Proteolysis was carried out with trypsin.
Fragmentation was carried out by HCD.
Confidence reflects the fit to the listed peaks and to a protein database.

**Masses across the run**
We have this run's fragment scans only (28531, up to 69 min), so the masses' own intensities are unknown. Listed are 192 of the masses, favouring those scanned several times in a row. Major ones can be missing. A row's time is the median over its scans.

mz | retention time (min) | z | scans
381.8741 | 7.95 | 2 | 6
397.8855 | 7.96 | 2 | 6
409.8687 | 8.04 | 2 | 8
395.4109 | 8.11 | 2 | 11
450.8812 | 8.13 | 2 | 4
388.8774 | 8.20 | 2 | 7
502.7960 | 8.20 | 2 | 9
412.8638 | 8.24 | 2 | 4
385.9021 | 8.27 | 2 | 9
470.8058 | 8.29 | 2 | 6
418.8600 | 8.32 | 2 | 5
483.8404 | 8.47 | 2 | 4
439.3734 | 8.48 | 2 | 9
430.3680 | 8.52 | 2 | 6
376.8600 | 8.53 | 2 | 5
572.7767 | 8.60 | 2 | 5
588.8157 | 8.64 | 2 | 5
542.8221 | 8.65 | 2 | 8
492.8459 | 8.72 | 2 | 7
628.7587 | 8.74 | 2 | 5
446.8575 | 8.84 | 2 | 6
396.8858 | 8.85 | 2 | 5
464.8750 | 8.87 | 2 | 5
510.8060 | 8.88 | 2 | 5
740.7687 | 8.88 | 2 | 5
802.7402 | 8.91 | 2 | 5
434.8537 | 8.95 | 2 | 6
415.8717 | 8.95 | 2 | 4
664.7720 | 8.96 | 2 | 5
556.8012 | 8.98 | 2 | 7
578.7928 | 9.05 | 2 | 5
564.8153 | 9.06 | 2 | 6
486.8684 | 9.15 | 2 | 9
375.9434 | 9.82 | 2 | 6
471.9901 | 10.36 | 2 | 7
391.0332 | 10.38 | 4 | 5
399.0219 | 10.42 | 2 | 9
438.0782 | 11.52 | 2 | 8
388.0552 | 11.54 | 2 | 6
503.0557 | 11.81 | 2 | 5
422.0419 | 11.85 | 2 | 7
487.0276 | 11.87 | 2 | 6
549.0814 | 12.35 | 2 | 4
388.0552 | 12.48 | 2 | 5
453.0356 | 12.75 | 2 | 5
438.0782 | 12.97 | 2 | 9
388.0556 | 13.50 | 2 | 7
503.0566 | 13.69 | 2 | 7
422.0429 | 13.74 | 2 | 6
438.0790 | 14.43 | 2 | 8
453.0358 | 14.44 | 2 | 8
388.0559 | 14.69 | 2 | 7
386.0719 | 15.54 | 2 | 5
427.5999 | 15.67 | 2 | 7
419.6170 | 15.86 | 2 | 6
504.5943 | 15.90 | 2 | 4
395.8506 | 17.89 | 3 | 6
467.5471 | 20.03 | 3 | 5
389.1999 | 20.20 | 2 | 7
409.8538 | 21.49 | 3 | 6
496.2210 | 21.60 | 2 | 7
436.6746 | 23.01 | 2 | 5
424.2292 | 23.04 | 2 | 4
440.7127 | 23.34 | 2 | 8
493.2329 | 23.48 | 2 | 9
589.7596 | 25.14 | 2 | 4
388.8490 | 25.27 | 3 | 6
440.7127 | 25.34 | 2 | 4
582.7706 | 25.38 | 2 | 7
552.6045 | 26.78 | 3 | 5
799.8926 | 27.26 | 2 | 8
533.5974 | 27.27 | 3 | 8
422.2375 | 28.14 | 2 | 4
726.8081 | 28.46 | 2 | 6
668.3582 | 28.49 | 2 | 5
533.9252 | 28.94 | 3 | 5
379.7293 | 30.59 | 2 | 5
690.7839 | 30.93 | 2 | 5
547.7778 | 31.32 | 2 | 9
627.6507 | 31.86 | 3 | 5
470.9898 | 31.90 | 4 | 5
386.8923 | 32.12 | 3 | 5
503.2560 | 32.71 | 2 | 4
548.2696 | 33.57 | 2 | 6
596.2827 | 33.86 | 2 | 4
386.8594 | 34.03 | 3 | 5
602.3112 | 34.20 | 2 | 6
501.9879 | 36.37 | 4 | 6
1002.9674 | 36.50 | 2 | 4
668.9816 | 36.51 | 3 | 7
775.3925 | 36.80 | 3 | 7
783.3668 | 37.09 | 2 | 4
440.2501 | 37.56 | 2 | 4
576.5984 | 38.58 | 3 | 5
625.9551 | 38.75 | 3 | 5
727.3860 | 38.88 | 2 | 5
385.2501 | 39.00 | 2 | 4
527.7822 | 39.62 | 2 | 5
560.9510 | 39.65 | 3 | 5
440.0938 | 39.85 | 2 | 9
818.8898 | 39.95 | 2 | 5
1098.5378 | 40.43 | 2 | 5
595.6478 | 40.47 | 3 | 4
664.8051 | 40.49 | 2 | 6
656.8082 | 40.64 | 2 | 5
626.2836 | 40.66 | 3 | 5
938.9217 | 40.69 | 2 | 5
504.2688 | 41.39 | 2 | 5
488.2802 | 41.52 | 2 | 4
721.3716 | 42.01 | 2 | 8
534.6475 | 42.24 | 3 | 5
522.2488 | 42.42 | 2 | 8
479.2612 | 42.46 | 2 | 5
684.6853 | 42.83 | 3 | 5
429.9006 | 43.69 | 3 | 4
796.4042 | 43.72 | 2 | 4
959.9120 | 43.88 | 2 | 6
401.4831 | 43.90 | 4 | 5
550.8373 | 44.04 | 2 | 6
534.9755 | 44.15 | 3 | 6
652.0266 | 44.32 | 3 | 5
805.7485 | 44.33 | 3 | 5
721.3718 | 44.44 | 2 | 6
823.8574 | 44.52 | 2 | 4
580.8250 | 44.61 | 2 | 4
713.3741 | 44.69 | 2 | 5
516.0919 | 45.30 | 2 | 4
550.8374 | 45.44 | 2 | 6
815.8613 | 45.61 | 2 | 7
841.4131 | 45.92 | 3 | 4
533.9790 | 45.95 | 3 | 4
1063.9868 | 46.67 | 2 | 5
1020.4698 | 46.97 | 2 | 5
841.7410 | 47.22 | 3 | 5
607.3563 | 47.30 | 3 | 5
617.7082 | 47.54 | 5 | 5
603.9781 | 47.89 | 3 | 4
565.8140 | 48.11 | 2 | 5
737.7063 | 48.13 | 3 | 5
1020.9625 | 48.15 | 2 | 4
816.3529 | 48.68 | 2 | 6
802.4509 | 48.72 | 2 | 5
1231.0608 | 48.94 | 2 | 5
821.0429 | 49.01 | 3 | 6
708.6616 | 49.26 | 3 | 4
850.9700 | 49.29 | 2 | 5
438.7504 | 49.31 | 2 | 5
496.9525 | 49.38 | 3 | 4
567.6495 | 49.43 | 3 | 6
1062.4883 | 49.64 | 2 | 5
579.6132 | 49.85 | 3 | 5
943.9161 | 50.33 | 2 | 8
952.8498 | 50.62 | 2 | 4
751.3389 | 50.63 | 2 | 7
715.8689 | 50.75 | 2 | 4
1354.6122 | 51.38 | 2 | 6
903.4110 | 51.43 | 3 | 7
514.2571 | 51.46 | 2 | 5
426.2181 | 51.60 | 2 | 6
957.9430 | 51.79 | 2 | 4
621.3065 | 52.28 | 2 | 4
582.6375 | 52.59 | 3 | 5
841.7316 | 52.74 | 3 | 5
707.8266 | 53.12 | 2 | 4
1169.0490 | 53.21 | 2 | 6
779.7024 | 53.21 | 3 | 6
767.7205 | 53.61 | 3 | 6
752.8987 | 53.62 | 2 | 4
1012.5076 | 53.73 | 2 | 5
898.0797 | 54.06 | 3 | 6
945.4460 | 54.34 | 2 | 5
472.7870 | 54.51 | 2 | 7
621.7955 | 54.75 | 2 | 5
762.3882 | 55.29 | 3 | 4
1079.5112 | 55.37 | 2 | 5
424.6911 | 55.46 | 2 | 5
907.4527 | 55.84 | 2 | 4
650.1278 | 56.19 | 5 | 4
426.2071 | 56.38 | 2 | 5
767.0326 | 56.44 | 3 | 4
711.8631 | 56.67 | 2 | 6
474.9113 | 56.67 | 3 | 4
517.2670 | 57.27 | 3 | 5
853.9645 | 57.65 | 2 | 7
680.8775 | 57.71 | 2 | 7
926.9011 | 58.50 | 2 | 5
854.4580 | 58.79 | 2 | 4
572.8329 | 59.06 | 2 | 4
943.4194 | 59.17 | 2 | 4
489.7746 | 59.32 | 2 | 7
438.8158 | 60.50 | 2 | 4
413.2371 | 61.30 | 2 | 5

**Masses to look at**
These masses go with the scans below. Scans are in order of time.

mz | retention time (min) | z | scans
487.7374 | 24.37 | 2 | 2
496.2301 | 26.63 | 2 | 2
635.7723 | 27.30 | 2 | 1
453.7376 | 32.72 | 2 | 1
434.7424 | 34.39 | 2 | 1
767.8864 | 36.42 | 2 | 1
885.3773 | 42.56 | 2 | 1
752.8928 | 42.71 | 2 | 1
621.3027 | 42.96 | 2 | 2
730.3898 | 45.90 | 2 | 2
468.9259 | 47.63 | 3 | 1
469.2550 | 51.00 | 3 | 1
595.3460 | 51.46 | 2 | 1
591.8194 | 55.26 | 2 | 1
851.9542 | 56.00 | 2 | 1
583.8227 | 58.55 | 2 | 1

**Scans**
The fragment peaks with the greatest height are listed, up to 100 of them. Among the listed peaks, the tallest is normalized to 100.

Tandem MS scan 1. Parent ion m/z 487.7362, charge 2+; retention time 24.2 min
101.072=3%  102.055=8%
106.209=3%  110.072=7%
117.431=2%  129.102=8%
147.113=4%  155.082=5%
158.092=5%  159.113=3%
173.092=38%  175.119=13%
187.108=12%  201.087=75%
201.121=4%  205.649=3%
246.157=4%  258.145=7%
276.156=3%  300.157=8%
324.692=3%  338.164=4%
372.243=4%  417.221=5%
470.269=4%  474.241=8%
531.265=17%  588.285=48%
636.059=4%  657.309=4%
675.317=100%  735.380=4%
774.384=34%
Ranked matches:
#1 AEVSGGGGGGAR - 0.99
Peak assignments: 102.055 = immonium E, 158.092 = y1-NH3, 159.113 = int. VS-CO, 173.092 = a2, 175.119 = y1, 187.108 = int. VS, 201.087 = b2, 246.157 = y2, 300.157 = b3, 338.164 = y9²⁺, 417.221 = y5, 474.241 = y6, 531.265 = y7, 588.285 = y8, 657.309 = y9-H2O, 675.317 = y9, 774.384 = y10

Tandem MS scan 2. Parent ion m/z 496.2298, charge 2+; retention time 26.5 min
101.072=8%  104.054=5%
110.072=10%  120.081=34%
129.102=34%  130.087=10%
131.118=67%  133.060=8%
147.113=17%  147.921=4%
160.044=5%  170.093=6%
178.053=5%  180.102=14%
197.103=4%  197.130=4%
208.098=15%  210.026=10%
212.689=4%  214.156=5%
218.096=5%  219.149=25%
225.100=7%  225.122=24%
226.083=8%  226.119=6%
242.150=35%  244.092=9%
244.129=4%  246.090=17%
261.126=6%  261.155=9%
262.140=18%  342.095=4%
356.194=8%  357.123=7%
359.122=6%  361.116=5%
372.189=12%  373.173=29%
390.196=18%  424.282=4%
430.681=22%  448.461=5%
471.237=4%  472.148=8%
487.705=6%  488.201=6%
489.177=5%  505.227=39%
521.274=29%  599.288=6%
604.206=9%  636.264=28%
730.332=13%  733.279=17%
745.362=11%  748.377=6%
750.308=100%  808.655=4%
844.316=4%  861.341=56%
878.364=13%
Ranked matches:
#1 LQNMDQDK - 0.99
Peak assignments: 101.072 = immonium Q, 104.054 = immonium M, 129.102 = y1-H2O, 130.087 = y1-NH3, 147.113 = y1, 214.156 = a2, 218.096 = int. NM-CO, 225.122 = b2-NH3, 242.150 = b2, 244.092 = int. DQ, 244.129 = y2-H2O, 246.090 = int. NM, 262.140 = y2, 356.194 = b3, 359.122 = int. DQD, 361.116 = int. NMD, 372.189 = y3-H2O, 373.173 = y3-NH3, 390.196 = y3, 430.681 = y7-H2O²⁺, 488.201 = y4-NH3, 489.177 = int. QNMD, 505.227 = y4, 636.264 = y5, 730.332 = b6, 733.279 = y6-NH3, 750.308 = y6, 861.341 = y7-NH3, 878.364 = y7

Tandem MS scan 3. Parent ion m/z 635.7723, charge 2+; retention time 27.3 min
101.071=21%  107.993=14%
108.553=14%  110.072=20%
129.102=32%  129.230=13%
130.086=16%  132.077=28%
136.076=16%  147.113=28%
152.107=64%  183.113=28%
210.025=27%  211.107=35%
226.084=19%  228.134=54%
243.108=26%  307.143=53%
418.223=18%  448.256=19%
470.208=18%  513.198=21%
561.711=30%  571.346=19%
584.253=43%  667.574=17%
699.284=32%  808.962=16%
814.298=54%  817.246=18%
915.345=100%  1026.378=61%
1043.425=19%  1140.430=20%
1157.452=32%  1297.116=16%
Ranked matches:
#1 INQTDDNYC[Carbamidomethyl]K - 0.99
Peak assignments: 101.071 = immonium Q, 129.102 = y1-H2O, 130.086 = y1-NH3, 136.076 = immonium Y, 147.113 = y1, 211.107 = b2-NH3, 228.134 = b2, 243.108 = int. NQ, 307.143 = y2, 470.208 = y3, 513.198 = y8-H2O²⁺, 584.253 = y4, 699.284 = y5, 814.298 = y6, 915.345 = y7, 1026.378 = y8-NH3, 1043.425 = y8, 1140.430 = y9-NH3, 1157.452 = y9

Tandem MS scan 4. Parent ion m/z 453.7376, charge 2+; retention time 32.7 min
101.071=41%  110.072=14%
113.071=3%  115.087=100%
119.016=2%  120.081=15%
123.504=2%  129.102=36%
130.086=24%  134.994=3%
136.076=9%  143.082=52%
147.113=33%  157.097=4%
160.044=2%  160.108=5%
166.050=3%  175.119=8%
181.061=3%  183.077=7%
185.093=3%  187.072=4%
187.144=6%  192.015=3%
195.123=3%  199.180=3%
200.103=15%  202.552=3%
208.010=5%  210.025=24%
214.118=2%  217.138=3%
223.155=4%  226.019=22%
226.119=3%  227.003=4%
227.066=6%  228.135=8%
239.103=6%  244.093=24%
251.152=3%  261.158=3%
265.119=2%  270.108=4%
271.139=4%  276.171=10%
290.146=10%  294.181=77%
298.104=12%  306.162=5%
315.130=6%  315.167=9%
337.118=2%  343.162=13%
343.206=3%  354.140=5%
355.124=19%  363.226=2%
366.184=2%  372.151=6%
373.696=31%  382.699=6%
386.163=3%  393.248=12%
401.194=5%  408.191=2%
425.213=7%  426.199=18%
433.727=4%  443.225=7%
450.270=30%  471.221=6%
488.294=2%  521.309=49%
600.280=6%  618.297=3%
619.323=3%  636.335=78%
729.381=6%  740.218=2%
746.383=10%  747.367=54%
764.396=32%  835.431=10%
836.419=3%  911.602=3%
Ranked matches:
#1 AAQDAGVFK - 0.99
Peak assignments: 101.071 = immonium Q, 115.087 = a2, 120.081 = immonium F, 129.102 = y1-H2O, 130.086 = y1-NH3, 143.082 = b2, 147.113 = y1, 157.097 = int. GV, 187.072 = int. DA, 200.103 = int. AQ, 228.135 = int. AGV, 244.093 = int. QD, 261.158 = y5²⁺, 271.139 = b3, 276.171 = y2-H2O, 294.181 = y2, 315.130 = int. AQD, 343.162 = int. DAGV, 372.151 = int. QDAG, 373.696 = y7-H2O²⁺, 382.699 = y7²⁺, 386.163 = b4, 393.248 = y3, 450.270 = y4, 521.309 = y5, 636.335 = y6, 746.383 = y7-H2O, 747.367 = y7-NH3, 764.396 = y7, 835.431 = y8

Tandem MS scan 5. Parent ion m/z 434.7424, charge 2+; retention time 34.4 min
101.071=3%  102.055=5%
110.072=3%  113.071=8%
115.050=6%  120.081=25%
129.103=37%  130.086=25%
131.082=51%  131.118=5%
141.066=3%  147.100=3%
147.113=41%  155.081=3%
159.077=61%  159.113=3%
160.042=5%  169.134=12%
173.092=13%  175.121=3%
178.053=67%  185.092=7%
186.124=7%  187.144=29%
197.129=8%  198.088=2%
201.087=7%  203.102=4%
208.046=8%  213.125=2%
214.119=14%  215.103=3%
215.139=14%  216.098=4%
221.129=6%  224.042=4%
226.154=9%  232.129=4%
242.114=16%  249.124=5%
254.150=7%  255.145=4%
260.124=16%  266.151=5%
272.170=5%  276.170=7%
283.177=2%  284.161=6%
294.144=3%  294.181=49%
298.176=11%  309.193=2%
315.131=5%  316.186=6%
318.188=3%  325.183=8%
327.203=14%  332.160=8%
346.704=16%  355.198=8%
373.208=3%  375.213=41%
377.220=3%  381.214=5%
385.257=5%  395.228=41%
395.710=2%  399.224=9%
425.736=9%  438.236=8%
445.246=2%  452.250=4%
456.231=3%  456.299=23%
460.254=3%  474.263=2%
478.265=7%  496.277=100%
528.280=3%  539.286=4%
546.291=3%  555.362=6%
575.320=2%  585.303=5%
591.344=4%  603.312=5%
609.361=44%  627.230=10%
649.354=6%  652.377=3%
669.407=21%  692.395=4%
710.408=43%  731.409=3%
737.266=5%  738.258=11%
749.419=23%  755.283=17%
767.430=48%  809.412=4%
Ranked matches:
#1 TGTITTFK - 0.99
Peak assignments: 120.081 = immonium F, 129.103 = y1-H2O, 130.086 = y1-NH3, 131.082 = a2, 141.066 = b2-H2O, 147.113 = y1, 159.077 = b2, 185.092 = int. TT-H2O, 187.144 = int. TI-CO, 197.129 = int. TI-H2O, 203.102 = int. TT, 215.139 = int. TI, 221.129 = int. TF-CO, 232.129 = a3, 242.114 = b3-H2O, 249.124 = int. TF, 260.124 = b3, 276.170 = y2-H2O, 294.181 = y2, 298.176 = int. TIT-H2O, 316.186 = int. TIT, 346.704 = y6-H2O²⁺, 355.198 = b4-H2O, 373.208 = b4, 375.213 = y7-H2O²⁺, 377.220 = y3-H2O, 395.228 = y3, 425.736 = precursor-H2O²⁺, 478.265 = y4-H2O, 496.277 = y4, 591.344 = y5-H2O, 609.361 = y5, 692.395 = y6-H2O, 710.408 = y6, 749.419 = y7-H2O, 767.430 = y7

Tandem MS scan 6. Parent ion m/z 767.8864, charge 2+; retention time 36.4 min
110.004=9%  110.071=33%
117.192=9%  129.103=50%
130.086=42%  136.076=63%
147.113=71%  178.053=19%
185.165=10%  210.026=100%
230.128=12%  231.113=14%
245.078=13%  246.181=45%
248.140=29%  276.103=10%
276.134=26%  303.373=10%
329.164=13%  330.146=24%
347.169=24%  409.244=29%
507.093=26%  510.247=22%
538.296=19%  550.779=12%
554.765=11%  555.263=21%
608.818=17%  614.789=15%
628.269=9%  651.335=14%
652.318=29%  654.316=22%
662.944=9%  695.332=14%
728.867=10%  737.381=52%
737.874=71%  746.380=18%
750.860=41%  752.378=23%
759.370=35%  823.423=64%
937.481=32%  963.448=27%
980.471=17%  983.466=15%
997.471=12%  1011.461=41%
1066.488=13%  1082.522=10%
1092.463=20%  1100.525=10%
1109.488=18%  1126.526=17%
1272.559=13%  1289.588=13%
Ranked matches:
#1 QFAAHR[Deamidated]AVDEYVK - 0.90
Peak assignments: 110.071 = immonium H, 129.103 = y1-H2O, 130.086 = y1-NH3, 136.076 = immonium Y, 147.113 = y1, 245.078 = int. DE, 246.181 = y2, 248.140 = a2, 276.134 = b2, 329.164 = b3-H2O, 330.146 = b3-NH3, 347.169 = b3, 409.244 = y3, 538.296 = y4, 550.779 = y9-NH3²⁺, 554.765 = b10-H2O²⁺, 555.263 = b5, 695.332 = b6-NH3, 752.378 = y6, 759.370 = precursor-NH3²⁺, 823.423 = y7, 980.471 = b9-NH3, 997.471 = b9, 1100.525 = y9-NH3, 1109.488 = b10-NH3, 1126.526 = b10, 1272.559 = b11-NH3, 1289.588 = b11

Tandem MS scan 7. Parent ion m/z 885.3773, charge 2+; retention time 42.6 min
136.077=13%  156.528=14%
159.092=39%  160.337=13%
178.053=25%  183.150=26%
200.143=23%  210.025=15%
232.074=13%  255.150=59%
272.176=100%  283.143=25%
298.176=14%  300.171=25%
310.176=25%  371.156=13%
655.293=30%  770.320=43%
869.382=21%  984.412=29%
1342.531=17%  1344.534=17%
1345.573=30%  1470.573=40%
Ranked matches:
#1 WLEDNQDVDSEEYK - 0.90
Peak assignments: 136.077 = immonium Y, 159.092 = immonium W, 272.176 = a2, 300.171 = b2, 310.176 = y2, 655.293 = y5, 770.320 = y6, 869.382 = y7, 984.412 = y8, 1470.573 = y12

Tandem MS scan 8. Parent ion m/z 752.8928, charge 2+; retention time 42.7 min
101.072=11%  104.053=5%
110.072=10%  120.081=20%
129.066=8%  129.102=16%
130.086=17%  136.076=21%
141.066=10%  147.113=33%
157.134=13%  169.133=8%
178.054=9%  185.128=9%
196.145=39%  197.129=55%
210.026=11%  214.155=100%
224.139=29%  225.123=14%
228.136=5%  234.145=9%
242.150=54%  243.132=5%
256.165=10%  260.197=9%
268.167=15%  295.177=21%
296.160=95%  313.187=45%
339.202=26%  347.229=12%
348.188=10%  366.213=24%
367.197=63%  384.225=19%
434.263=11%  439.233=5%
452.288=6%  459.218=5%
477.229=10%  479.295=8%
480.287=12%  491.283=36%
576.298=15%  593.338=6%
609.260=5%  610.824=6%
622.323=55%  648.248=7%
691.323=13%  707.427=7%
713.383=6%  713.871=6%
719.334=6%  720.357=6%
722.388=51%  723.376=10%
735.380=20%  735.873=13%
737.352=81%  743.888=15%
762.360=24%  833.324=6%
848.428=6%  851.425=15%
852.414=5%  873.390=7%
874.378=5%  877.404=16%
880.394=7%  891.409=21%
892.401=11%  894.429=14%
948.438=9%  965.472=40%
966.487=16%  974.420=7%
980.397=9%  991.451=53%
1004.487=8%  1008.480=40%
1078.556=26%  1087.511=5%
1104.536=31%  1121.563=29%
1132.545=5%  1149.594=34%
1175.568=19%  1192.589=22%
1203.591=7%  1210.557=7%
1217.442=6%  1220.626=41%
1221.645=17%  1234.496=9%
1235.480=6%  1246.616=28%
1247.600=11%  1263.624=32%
Ranked matches:
#1 QLAALNR[Deamidated]DMGSSIK - 0.90
Peak assignments: 101.072 = a1, 104.053 = immonium M, 129.102 = y1-H2O, 130.086 = y1-NH3, 147.113 = y1, 157.134 = int. LA-CO, 185.128 = int. LA, 214.155 = a2, 224.139 = b2-H2O, 225.123 = b2-NH3, 228.136 = int. LN, 242.150 = b2, 256.165 = int. LAA, 260.197 = y2, 295.177 = b3-H2O, 296.160 = b3-NH3, 313.187 = b3, 347.229 = y3, 366.213 = b4-H2O, 367.197 = b4-NH3, 384.225 = b4, 434.263 = y4, 479.295 = b5-H2O, 480.287 = b5-NH3, 491.283 = y5, 593.338 = b6-H2O, 622.323 = y6, 719.334 = y7-H2O, 737.352 = y7, 743.888 = precursor-H2O²⁺, 877.404 = y8-NH3, 894.429 = y8, 991.451 = y9-NH3, 1008.480 = y9, 1104.536 = y10-NH3, 1121.563 = y10, 1175.568 = y11-NH3, 1246.616 = y12-NH3

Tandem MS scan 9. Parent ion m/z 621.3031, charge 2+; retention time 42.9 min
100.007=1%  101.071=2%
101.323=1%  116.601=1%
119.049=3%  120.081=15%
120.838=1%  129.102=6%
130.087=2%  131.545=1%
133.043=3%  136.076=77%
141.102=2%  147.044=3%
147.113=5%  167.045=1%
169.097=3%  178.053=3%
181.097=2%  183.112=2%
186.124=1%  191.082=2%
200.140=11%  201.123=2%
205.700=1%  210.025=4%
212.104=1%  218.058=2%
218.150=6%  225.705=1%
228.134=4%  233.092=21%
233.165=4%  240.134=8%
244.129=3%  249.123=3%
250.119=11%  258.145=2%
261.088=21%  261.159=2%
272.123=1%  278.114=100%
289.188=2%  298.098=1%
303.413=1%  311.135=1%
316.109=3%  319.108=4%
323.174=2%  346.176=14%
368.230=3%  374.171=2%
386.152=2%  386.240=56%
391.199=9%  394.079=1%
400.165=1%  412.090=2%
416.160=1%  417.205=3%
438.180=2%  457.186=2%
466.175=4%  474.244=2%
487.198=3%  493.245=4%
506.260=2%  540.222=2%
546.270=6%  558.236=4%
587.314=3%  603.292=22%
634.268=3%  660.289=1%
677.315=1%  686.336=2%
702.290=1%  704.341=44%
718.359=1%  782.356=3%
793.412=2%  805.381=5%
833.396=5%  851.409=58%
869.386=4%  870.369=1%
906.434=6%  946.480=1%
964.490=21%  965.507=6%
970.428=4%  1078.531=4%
Ranked matches:
#1 YNIFTGC[Carbamidomethyl]PAAK - 0.99
Peak assignments: 120.081 = immonium F, 129.102 = y1-H2O, 130.087 = y1-NH3, 133.043 = immonium C(cam), 136.076 = immonium Y, 141.102 = int. PA-CO, 147.113 = y1, 169.097 = int. PA, 200.140 = y2-H2O, 201.123 = y2-NH3, 218.058 = int. GC[Carbamidomethyl], 218.150 = y2, 228.134 = int. NI, 233.165 = int. IF-CO, 240.134 = int. PAA, 249.123 = int. FT, 250.119 = a2, 261.088 = b2-NH3, 261.159 = int. IF, 278.114 = b2, 289.188 = y3, 319.108 = int. TGC[Carbamidomethyl], 368.230 = y4-H2O, 374.171 = b3-NH3, 386.152 = int. GC[Carbamidomethyl]PA, 386.240 = y4, 391.199 = b3, 400.165 = int. C[Carbamidomethyl]PAA, 416.160 = int. TGC[Carbamidomethyl]P, 417.205 = y8-H2O²⁺, 466.175 = int. FTGC[Carbamidomethyl], 546.270 = y5, 603.292 = y6, 686.336 = y7-H2O, 704.341 = y7, 833.396 = y8-H2O, 851.409 = y8, 946.480 = y9-H2O, 964.490 = y9, 1078.531 = y10

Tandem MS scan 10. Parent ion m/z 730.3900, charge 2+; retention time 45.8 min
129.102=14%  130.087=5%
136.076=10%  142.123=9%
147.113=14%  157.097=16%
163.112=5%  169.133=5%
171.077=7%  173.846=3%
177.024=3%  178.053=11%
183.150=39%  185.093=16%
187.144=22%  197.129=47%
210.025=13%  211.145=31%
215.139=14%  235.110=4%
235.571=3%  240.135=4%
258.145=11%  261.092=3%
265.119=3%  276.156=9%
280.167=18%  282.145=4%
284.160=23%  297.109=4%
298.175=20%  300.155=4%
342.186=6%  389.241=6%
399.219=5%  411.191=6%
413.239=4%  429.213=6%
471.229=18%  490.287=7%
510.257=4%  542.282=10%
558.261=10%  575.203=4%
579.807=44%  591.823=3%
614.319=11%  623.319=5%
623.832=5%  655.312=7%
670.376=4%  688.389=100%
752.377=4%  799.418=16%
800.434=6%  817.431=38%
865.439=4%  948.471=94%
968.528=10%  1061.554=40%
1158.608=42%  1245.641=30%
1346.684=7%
Ranked matches:
#1 ITSPLMEPTTIEK - 0.99
Peak assignments: 129.102 = y1-H2O, 130.087 = y1-NH3, 147.113 = y1, 157.097 = int. SP-CO, 183.150 = int. PL-CO, 185.093 = int. SP, 187.144 = a2, 197.129 = b2-H2O, 211.145 = int. PL, 215.139 = b2, 258.145 = y2-H2O, 261.092 = int. ME, 276.156 = y2, 280.167 = int. SPL-H2O, 282.145 = int. PTT-H2O, 284.160 = b3-H2O, 298.175 = int. SPL, 300.155 = int. PTT, 342.186 = int. PLM, 389.241 = y3, 413.239 = int. PTTI, 429.213 = int. SPLM, 471.229 = int. PLME, 490.287 = y4, 542.282 = int. PTTIE, 579.807 = y10²⁺, 614.319 = y11-H2O²⁺, 623.319 = y11²⁺, 670.376 = y6-H2O, 688.389 = y6, 799.418 = y7-H2O, 817.431 = y7, 948.471 = y8, 1061.554 = y9, 1158.608 = y10, 1245.641 = y11, 1346.684 = y12

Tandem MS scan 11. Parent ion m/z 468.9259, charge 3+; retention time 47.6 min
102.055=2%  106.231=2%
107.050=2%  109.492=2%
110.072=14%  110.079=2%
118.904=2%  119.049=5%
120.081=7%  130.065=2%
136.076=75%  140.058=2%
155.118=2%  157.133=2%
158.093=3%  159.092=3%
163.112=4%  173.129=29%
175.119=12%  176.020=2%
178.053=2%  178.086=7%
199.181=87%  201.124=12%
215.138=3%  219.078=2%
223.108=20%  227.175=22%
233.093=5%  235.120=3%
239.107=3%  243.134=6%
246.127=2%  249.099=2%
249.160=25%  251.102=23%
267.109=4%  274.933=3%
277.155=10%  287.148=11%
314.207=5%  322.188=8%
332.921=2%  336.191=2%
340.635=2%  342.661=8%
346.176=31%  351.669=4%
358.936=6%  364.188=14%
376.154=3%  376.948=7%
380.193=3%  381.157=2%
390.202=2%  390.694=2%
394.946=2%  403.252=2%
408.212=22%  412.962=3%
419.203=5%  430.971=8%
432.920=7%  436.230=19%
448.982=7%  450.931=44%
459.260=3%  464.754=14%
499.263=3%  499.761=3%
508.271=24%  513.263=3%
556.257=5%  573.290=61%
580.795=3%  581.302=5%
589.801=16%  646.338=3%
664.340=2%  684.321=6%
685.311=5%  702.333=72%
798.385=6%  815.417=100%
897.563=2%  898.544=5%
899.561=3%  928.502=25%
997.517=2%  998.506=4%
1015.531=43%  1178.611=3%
Ranked matches:
#1 ILYSILEHNFR - 0.99
Peak assignments: 102.055 = immonium E, 110.072 = immonium H, 120.081 = immonium F, 136.076 = immonium Y, 158.093 = y1-NH3, 173.129 = int. SI-CO, 175.119 = y1, 199.181 = a2, 201.124 = int. SI, 215.138 = int. LE-CO, 223.108 = int. YS-CO, 227.175 = b2, 233.093 = int. YS-H2O, 243.134 = int. LE, 249.099 = int. EH-H2O, 249.160 = int. LY-CO, 251.102 = int. YS, 267.109 = int. EH, 277.155 = int. LY, 287.148 = y4²⁺, 314.207 = int. SIL, 322.188 = y2, 342.661 = y5-H2O²⁺, 346.176 = int. LYS-H2O, 351.669 = y5²⁺, 364.188 = int. LYS, 380.193 = int. LEH, 408.212 = y6²⁺, 419.203 = y3-NH3, 436.230 = y3, 459.260 = b4-H2O, 464.754 = y7²⁺, 499.263 = y8-H2O²⁺, 499.761 = y8-NH3²⁺, 508.271 = y8²⁺, 556.257 = y4-NH3, 573.290 = y4, 580.795 = y9-H2O²⁺, 589.801 = y9²⁺, 646.338 = y10²⁺, 684.321 = y5-H2O, 685.311 = y5-NH3, 702.333 = y5, 798.385 = y6-NH3, 815.417 = y6, 928.502 = y7, 997.517 = y8-H2O, 998.506 = y8-NH3, 1015.531 = y8

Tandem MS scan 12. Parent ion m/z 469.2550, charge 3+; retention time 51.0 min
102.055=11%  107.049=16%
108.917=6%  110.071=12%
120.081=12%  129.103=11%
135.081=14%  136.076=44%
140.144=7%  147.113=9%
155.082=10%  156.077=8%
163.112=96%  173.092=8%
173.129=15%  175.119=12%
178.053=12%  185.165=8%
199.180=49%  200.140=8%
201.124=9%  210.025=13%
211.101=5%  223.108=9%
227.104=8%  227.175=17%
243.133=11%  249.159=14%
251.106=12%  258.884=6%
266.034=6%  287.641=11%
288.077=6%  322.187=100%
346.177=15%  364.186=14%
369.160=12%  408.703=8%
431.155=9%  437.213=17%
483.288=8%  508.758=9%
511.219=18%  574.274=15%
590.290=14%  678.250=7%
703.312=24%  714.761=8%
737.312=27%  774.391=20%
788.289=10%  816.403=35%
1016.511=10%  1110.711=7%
Relative to scan 11, the neutral mass is about 0.99 Da heavier. The peaks in common include that scan's b2, y1 and y2. Moved by the same mass, divided by the ion's charge: that scan's y3 to 437.213, y4 to 574.274, y4²⁺ to 287.641, y5 to 703.312, y6 to 816.403.
Ranked matches:
#1 ILYSILEHN[Deamidated]FR - 0.99
Peak assignments: 102.055 = immonium E, 110.071 = immonium H, 120.081 = immonium F, 136.076 = immonium Y, 173.129 = int. SI-CO, 175.119 = y1, 199.180 = a2, 201.124 = int. SI, 227.175 = b2, 243.133 = int. LE, 287.641 = y4²⁺, 322.187 = y2, 346.177 = int. LYS-H2O, 364.186 = int. LYS, 408.703 = y6²⁺, 437.213 = y3, 508.758 = y8²⁺, 574.274 = y4, 590.290 = y9²⁺, 703.312 = y5, 816.403 = y6, 1016.511 = y8

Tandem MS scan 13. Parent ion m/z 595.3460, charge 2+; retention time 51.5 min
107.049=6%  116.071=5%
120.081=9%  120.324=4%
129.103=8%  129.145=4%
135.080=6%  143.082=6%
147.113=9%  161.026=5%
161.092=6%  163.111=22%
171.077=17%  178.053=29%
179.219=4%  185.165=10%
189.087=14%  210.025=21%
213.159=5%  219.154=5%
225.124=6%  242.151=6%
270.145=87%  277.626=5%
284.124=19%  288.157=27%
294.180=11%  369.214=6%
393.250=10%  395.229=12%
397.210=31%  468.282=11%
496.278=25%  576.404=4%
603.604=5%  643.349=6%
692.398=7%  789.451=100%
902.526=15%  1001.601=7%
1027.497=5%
Ranked matches:
#1 STVIPGELVFK - 0.99
Peak assignments: 120.081 = immonium F, 129.103 = y1-H2O, 147.113 = y1, 161.092 = a2, 171.077 = b2-H2O, 185.165 = int. VI-CO, 189.087 = b2, 213.159 = int. VI, 270.145 = b3-H2O, 284.124 = int. PGE, 288.157 = b3, 294.180 = y2, 393.250 = y3, 395.229 = y7²⁺, 397.210 = int. IPGE, 496.278 = int. PGELV, 643.349 = int. PGELVF, 692.398 = y6, 789.451 = y7, 902.526 = y8, 1001.601 = y9

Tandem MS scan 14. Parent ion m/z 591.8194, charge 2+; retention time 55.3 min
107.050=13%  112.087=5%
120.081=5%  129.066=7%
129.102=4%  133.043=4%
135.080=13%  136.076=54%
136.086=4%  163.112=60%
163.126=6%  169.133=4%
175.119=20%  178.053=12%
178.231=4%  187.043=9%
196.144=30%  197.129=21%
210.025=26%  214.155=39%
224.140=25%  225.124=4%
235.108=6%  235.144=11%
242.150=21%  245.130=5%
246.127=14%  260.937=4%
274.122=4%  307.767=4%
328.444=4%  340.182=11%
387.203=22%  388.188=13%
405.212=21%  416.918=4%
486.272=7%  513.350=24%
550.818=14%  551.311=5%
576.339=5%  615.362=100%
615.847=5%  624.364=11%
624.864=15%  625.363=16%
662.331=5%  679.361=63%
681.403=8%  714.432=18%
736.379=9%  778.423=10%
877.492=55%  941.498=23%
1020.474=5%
Ranked matches:
#1 QLYVPFLM[Oxidation]R - 0.95
Peak assignments: 112.087 = immonium R-NH3, 120.081 = immonium F, 136.076 = immonium Y, 175.119 = y1, 214.155 = a2, 224.140 = b2-H2O, 225.124 = b2-NH3, 242.150 = b2, 340.182 = y5²⁺, 387.203 = b3-H2O, 388.188 = b3-NH3, 405.212 = b3, 486.272 = b4-H2O, 615.362 = y5-CH4SO, 662.331 = y5-NH3, 679.361 = y5, 714.432 = y6-CH4SO, 778.423 = y6, 877.492 = y7-CH4SO, 941.498 = y7

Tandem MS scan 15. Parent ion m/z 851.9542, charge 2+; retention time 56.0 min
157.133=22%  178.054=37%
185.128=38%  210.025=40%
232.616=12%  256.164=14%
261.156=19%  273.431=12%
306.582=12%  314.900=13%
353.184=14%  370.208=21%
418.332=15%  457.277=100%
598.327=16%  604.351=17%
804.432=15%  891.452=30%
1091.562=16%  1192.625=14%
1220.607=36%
Ranked matches:
#1 ALANLESISEAFPVNK - 0.99
Peak assignments: 157.133 = a2, 185.128 = b2, 256.164 = b3, 261.156 = y2, 353.184 = b4-NH3, 370.208 = b4, 457.277 = y4, 604.351 = y5, 804.432 = y7, 891.452 = y8, 1091.562 = y10, 1220.607 = y11

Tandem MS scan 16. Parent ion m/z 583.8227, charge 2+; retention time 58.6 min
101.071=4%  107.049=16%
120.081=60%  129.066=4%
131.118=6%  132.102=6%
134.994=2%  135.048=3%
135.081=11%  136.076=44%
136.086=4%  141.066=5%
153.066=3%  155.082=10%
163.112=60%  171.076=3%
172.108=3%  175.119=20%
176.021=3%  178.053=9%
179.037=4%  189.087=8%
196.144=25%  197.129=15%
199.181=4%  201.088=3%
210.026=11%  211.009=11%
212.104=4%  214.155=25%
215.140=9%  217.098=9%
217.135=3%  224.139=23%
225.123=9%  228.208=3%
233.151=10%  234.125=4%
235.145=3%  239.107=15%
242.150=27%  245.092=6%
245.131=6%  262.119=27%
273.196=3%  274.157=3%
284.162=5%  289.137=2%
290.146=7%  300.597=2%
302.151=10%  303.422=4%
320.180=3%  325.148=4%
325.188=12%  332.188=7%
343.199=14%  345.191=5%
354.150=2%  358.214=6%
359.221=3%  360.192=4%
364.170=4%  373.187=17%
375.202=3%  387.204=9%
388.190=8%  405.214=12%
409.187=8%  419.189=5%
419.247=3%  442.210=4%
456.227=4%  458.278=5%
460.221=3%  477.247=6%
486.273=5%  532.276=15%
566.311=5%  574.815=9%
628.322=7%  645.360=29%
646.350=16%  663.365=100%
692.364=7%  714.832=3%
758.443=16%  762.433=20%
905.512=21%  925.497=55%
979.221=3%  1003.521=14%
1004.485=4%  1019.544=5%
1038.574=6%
Against scan 14, this peptide measures about 15.99 Da lighter. Shared peaks include that scan's b2, b3 and y1. Shifted by that mass, divided by the ion's charge: scan 14's y5 to 663.365, y5²⁺ to 332.188, y6 to 762.433, y7 to 925.497.
Ranked matches:
#1 QLYVPFLMR - 0.99
Peak assignments: 101.071 = a1, 120.081 = immonium F, 136.076 = immonium Y, 175.119 = y1, 197.129 = int. VP, 214.155 = a2, 217.135 = int. PF-CO, 224.139 = b2-H2O, 225.123 = b2-NH3, 242.150 = b2, 245.131 = int. PF, 289.137 = y2-NH3, 332.188 = y5²⁺, 358.214 = int. PFL, 360.192 = int. YVP, 387.204 = b3-H2O, 388.190 = b3-NH3, 405.214 = b3, 419.247 = y3, 486.273 = b4-H2O, 566.311 = y4, 574.815 = precursor-H2O²⁺, 663.365 = y5, 762.433 = y6, 925.497 = y7, 1038.574 = y8
Another precursor seems to contribute: FNFLILEDR/2 at m/z 583.81, with 262.119 = b2, 290.146 = y2, 409.187 = b3, 419.189 = y3, 532.276 = y4, 645.360 = y5, 758.443 = y6, 905.512 = y7

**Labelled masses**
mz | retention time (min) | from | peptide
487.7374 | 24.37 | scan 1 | AEVSGGGGGGAR
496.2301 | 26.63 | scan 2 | LQNMDQDK
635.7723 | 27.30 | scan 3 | INQTDDNYC[Carbamidomethyl]K
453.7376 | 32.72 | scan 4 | AAQDAGVFK
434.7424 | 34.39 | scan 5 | TGTITTFK
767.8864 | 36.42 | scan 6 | QFAAHR[Deamidated]AVDEYVK
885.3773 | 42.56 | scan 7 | WLEDNQDVDSEEYK
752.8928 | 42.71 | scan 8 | QLAALNR[Deamidated]DMGSSIK
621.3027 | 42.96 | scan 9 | YNIFTGC[Carbamidomethyl]PAAK
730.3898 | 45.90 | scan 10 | ITSPLMEPTTIEK
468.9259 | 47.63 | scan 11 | ILYSILEHNFR
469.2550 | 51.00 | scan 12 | ILYSILEHN[Deamidated]FR
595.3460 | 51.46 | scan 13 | STVIPGELVFK
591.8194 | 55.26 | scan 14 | QLYVPFLM[Oxidation]R
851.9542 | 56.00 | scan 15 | ALANLESISEAFPVNK
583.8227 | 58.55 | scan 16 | QLYVPFLMR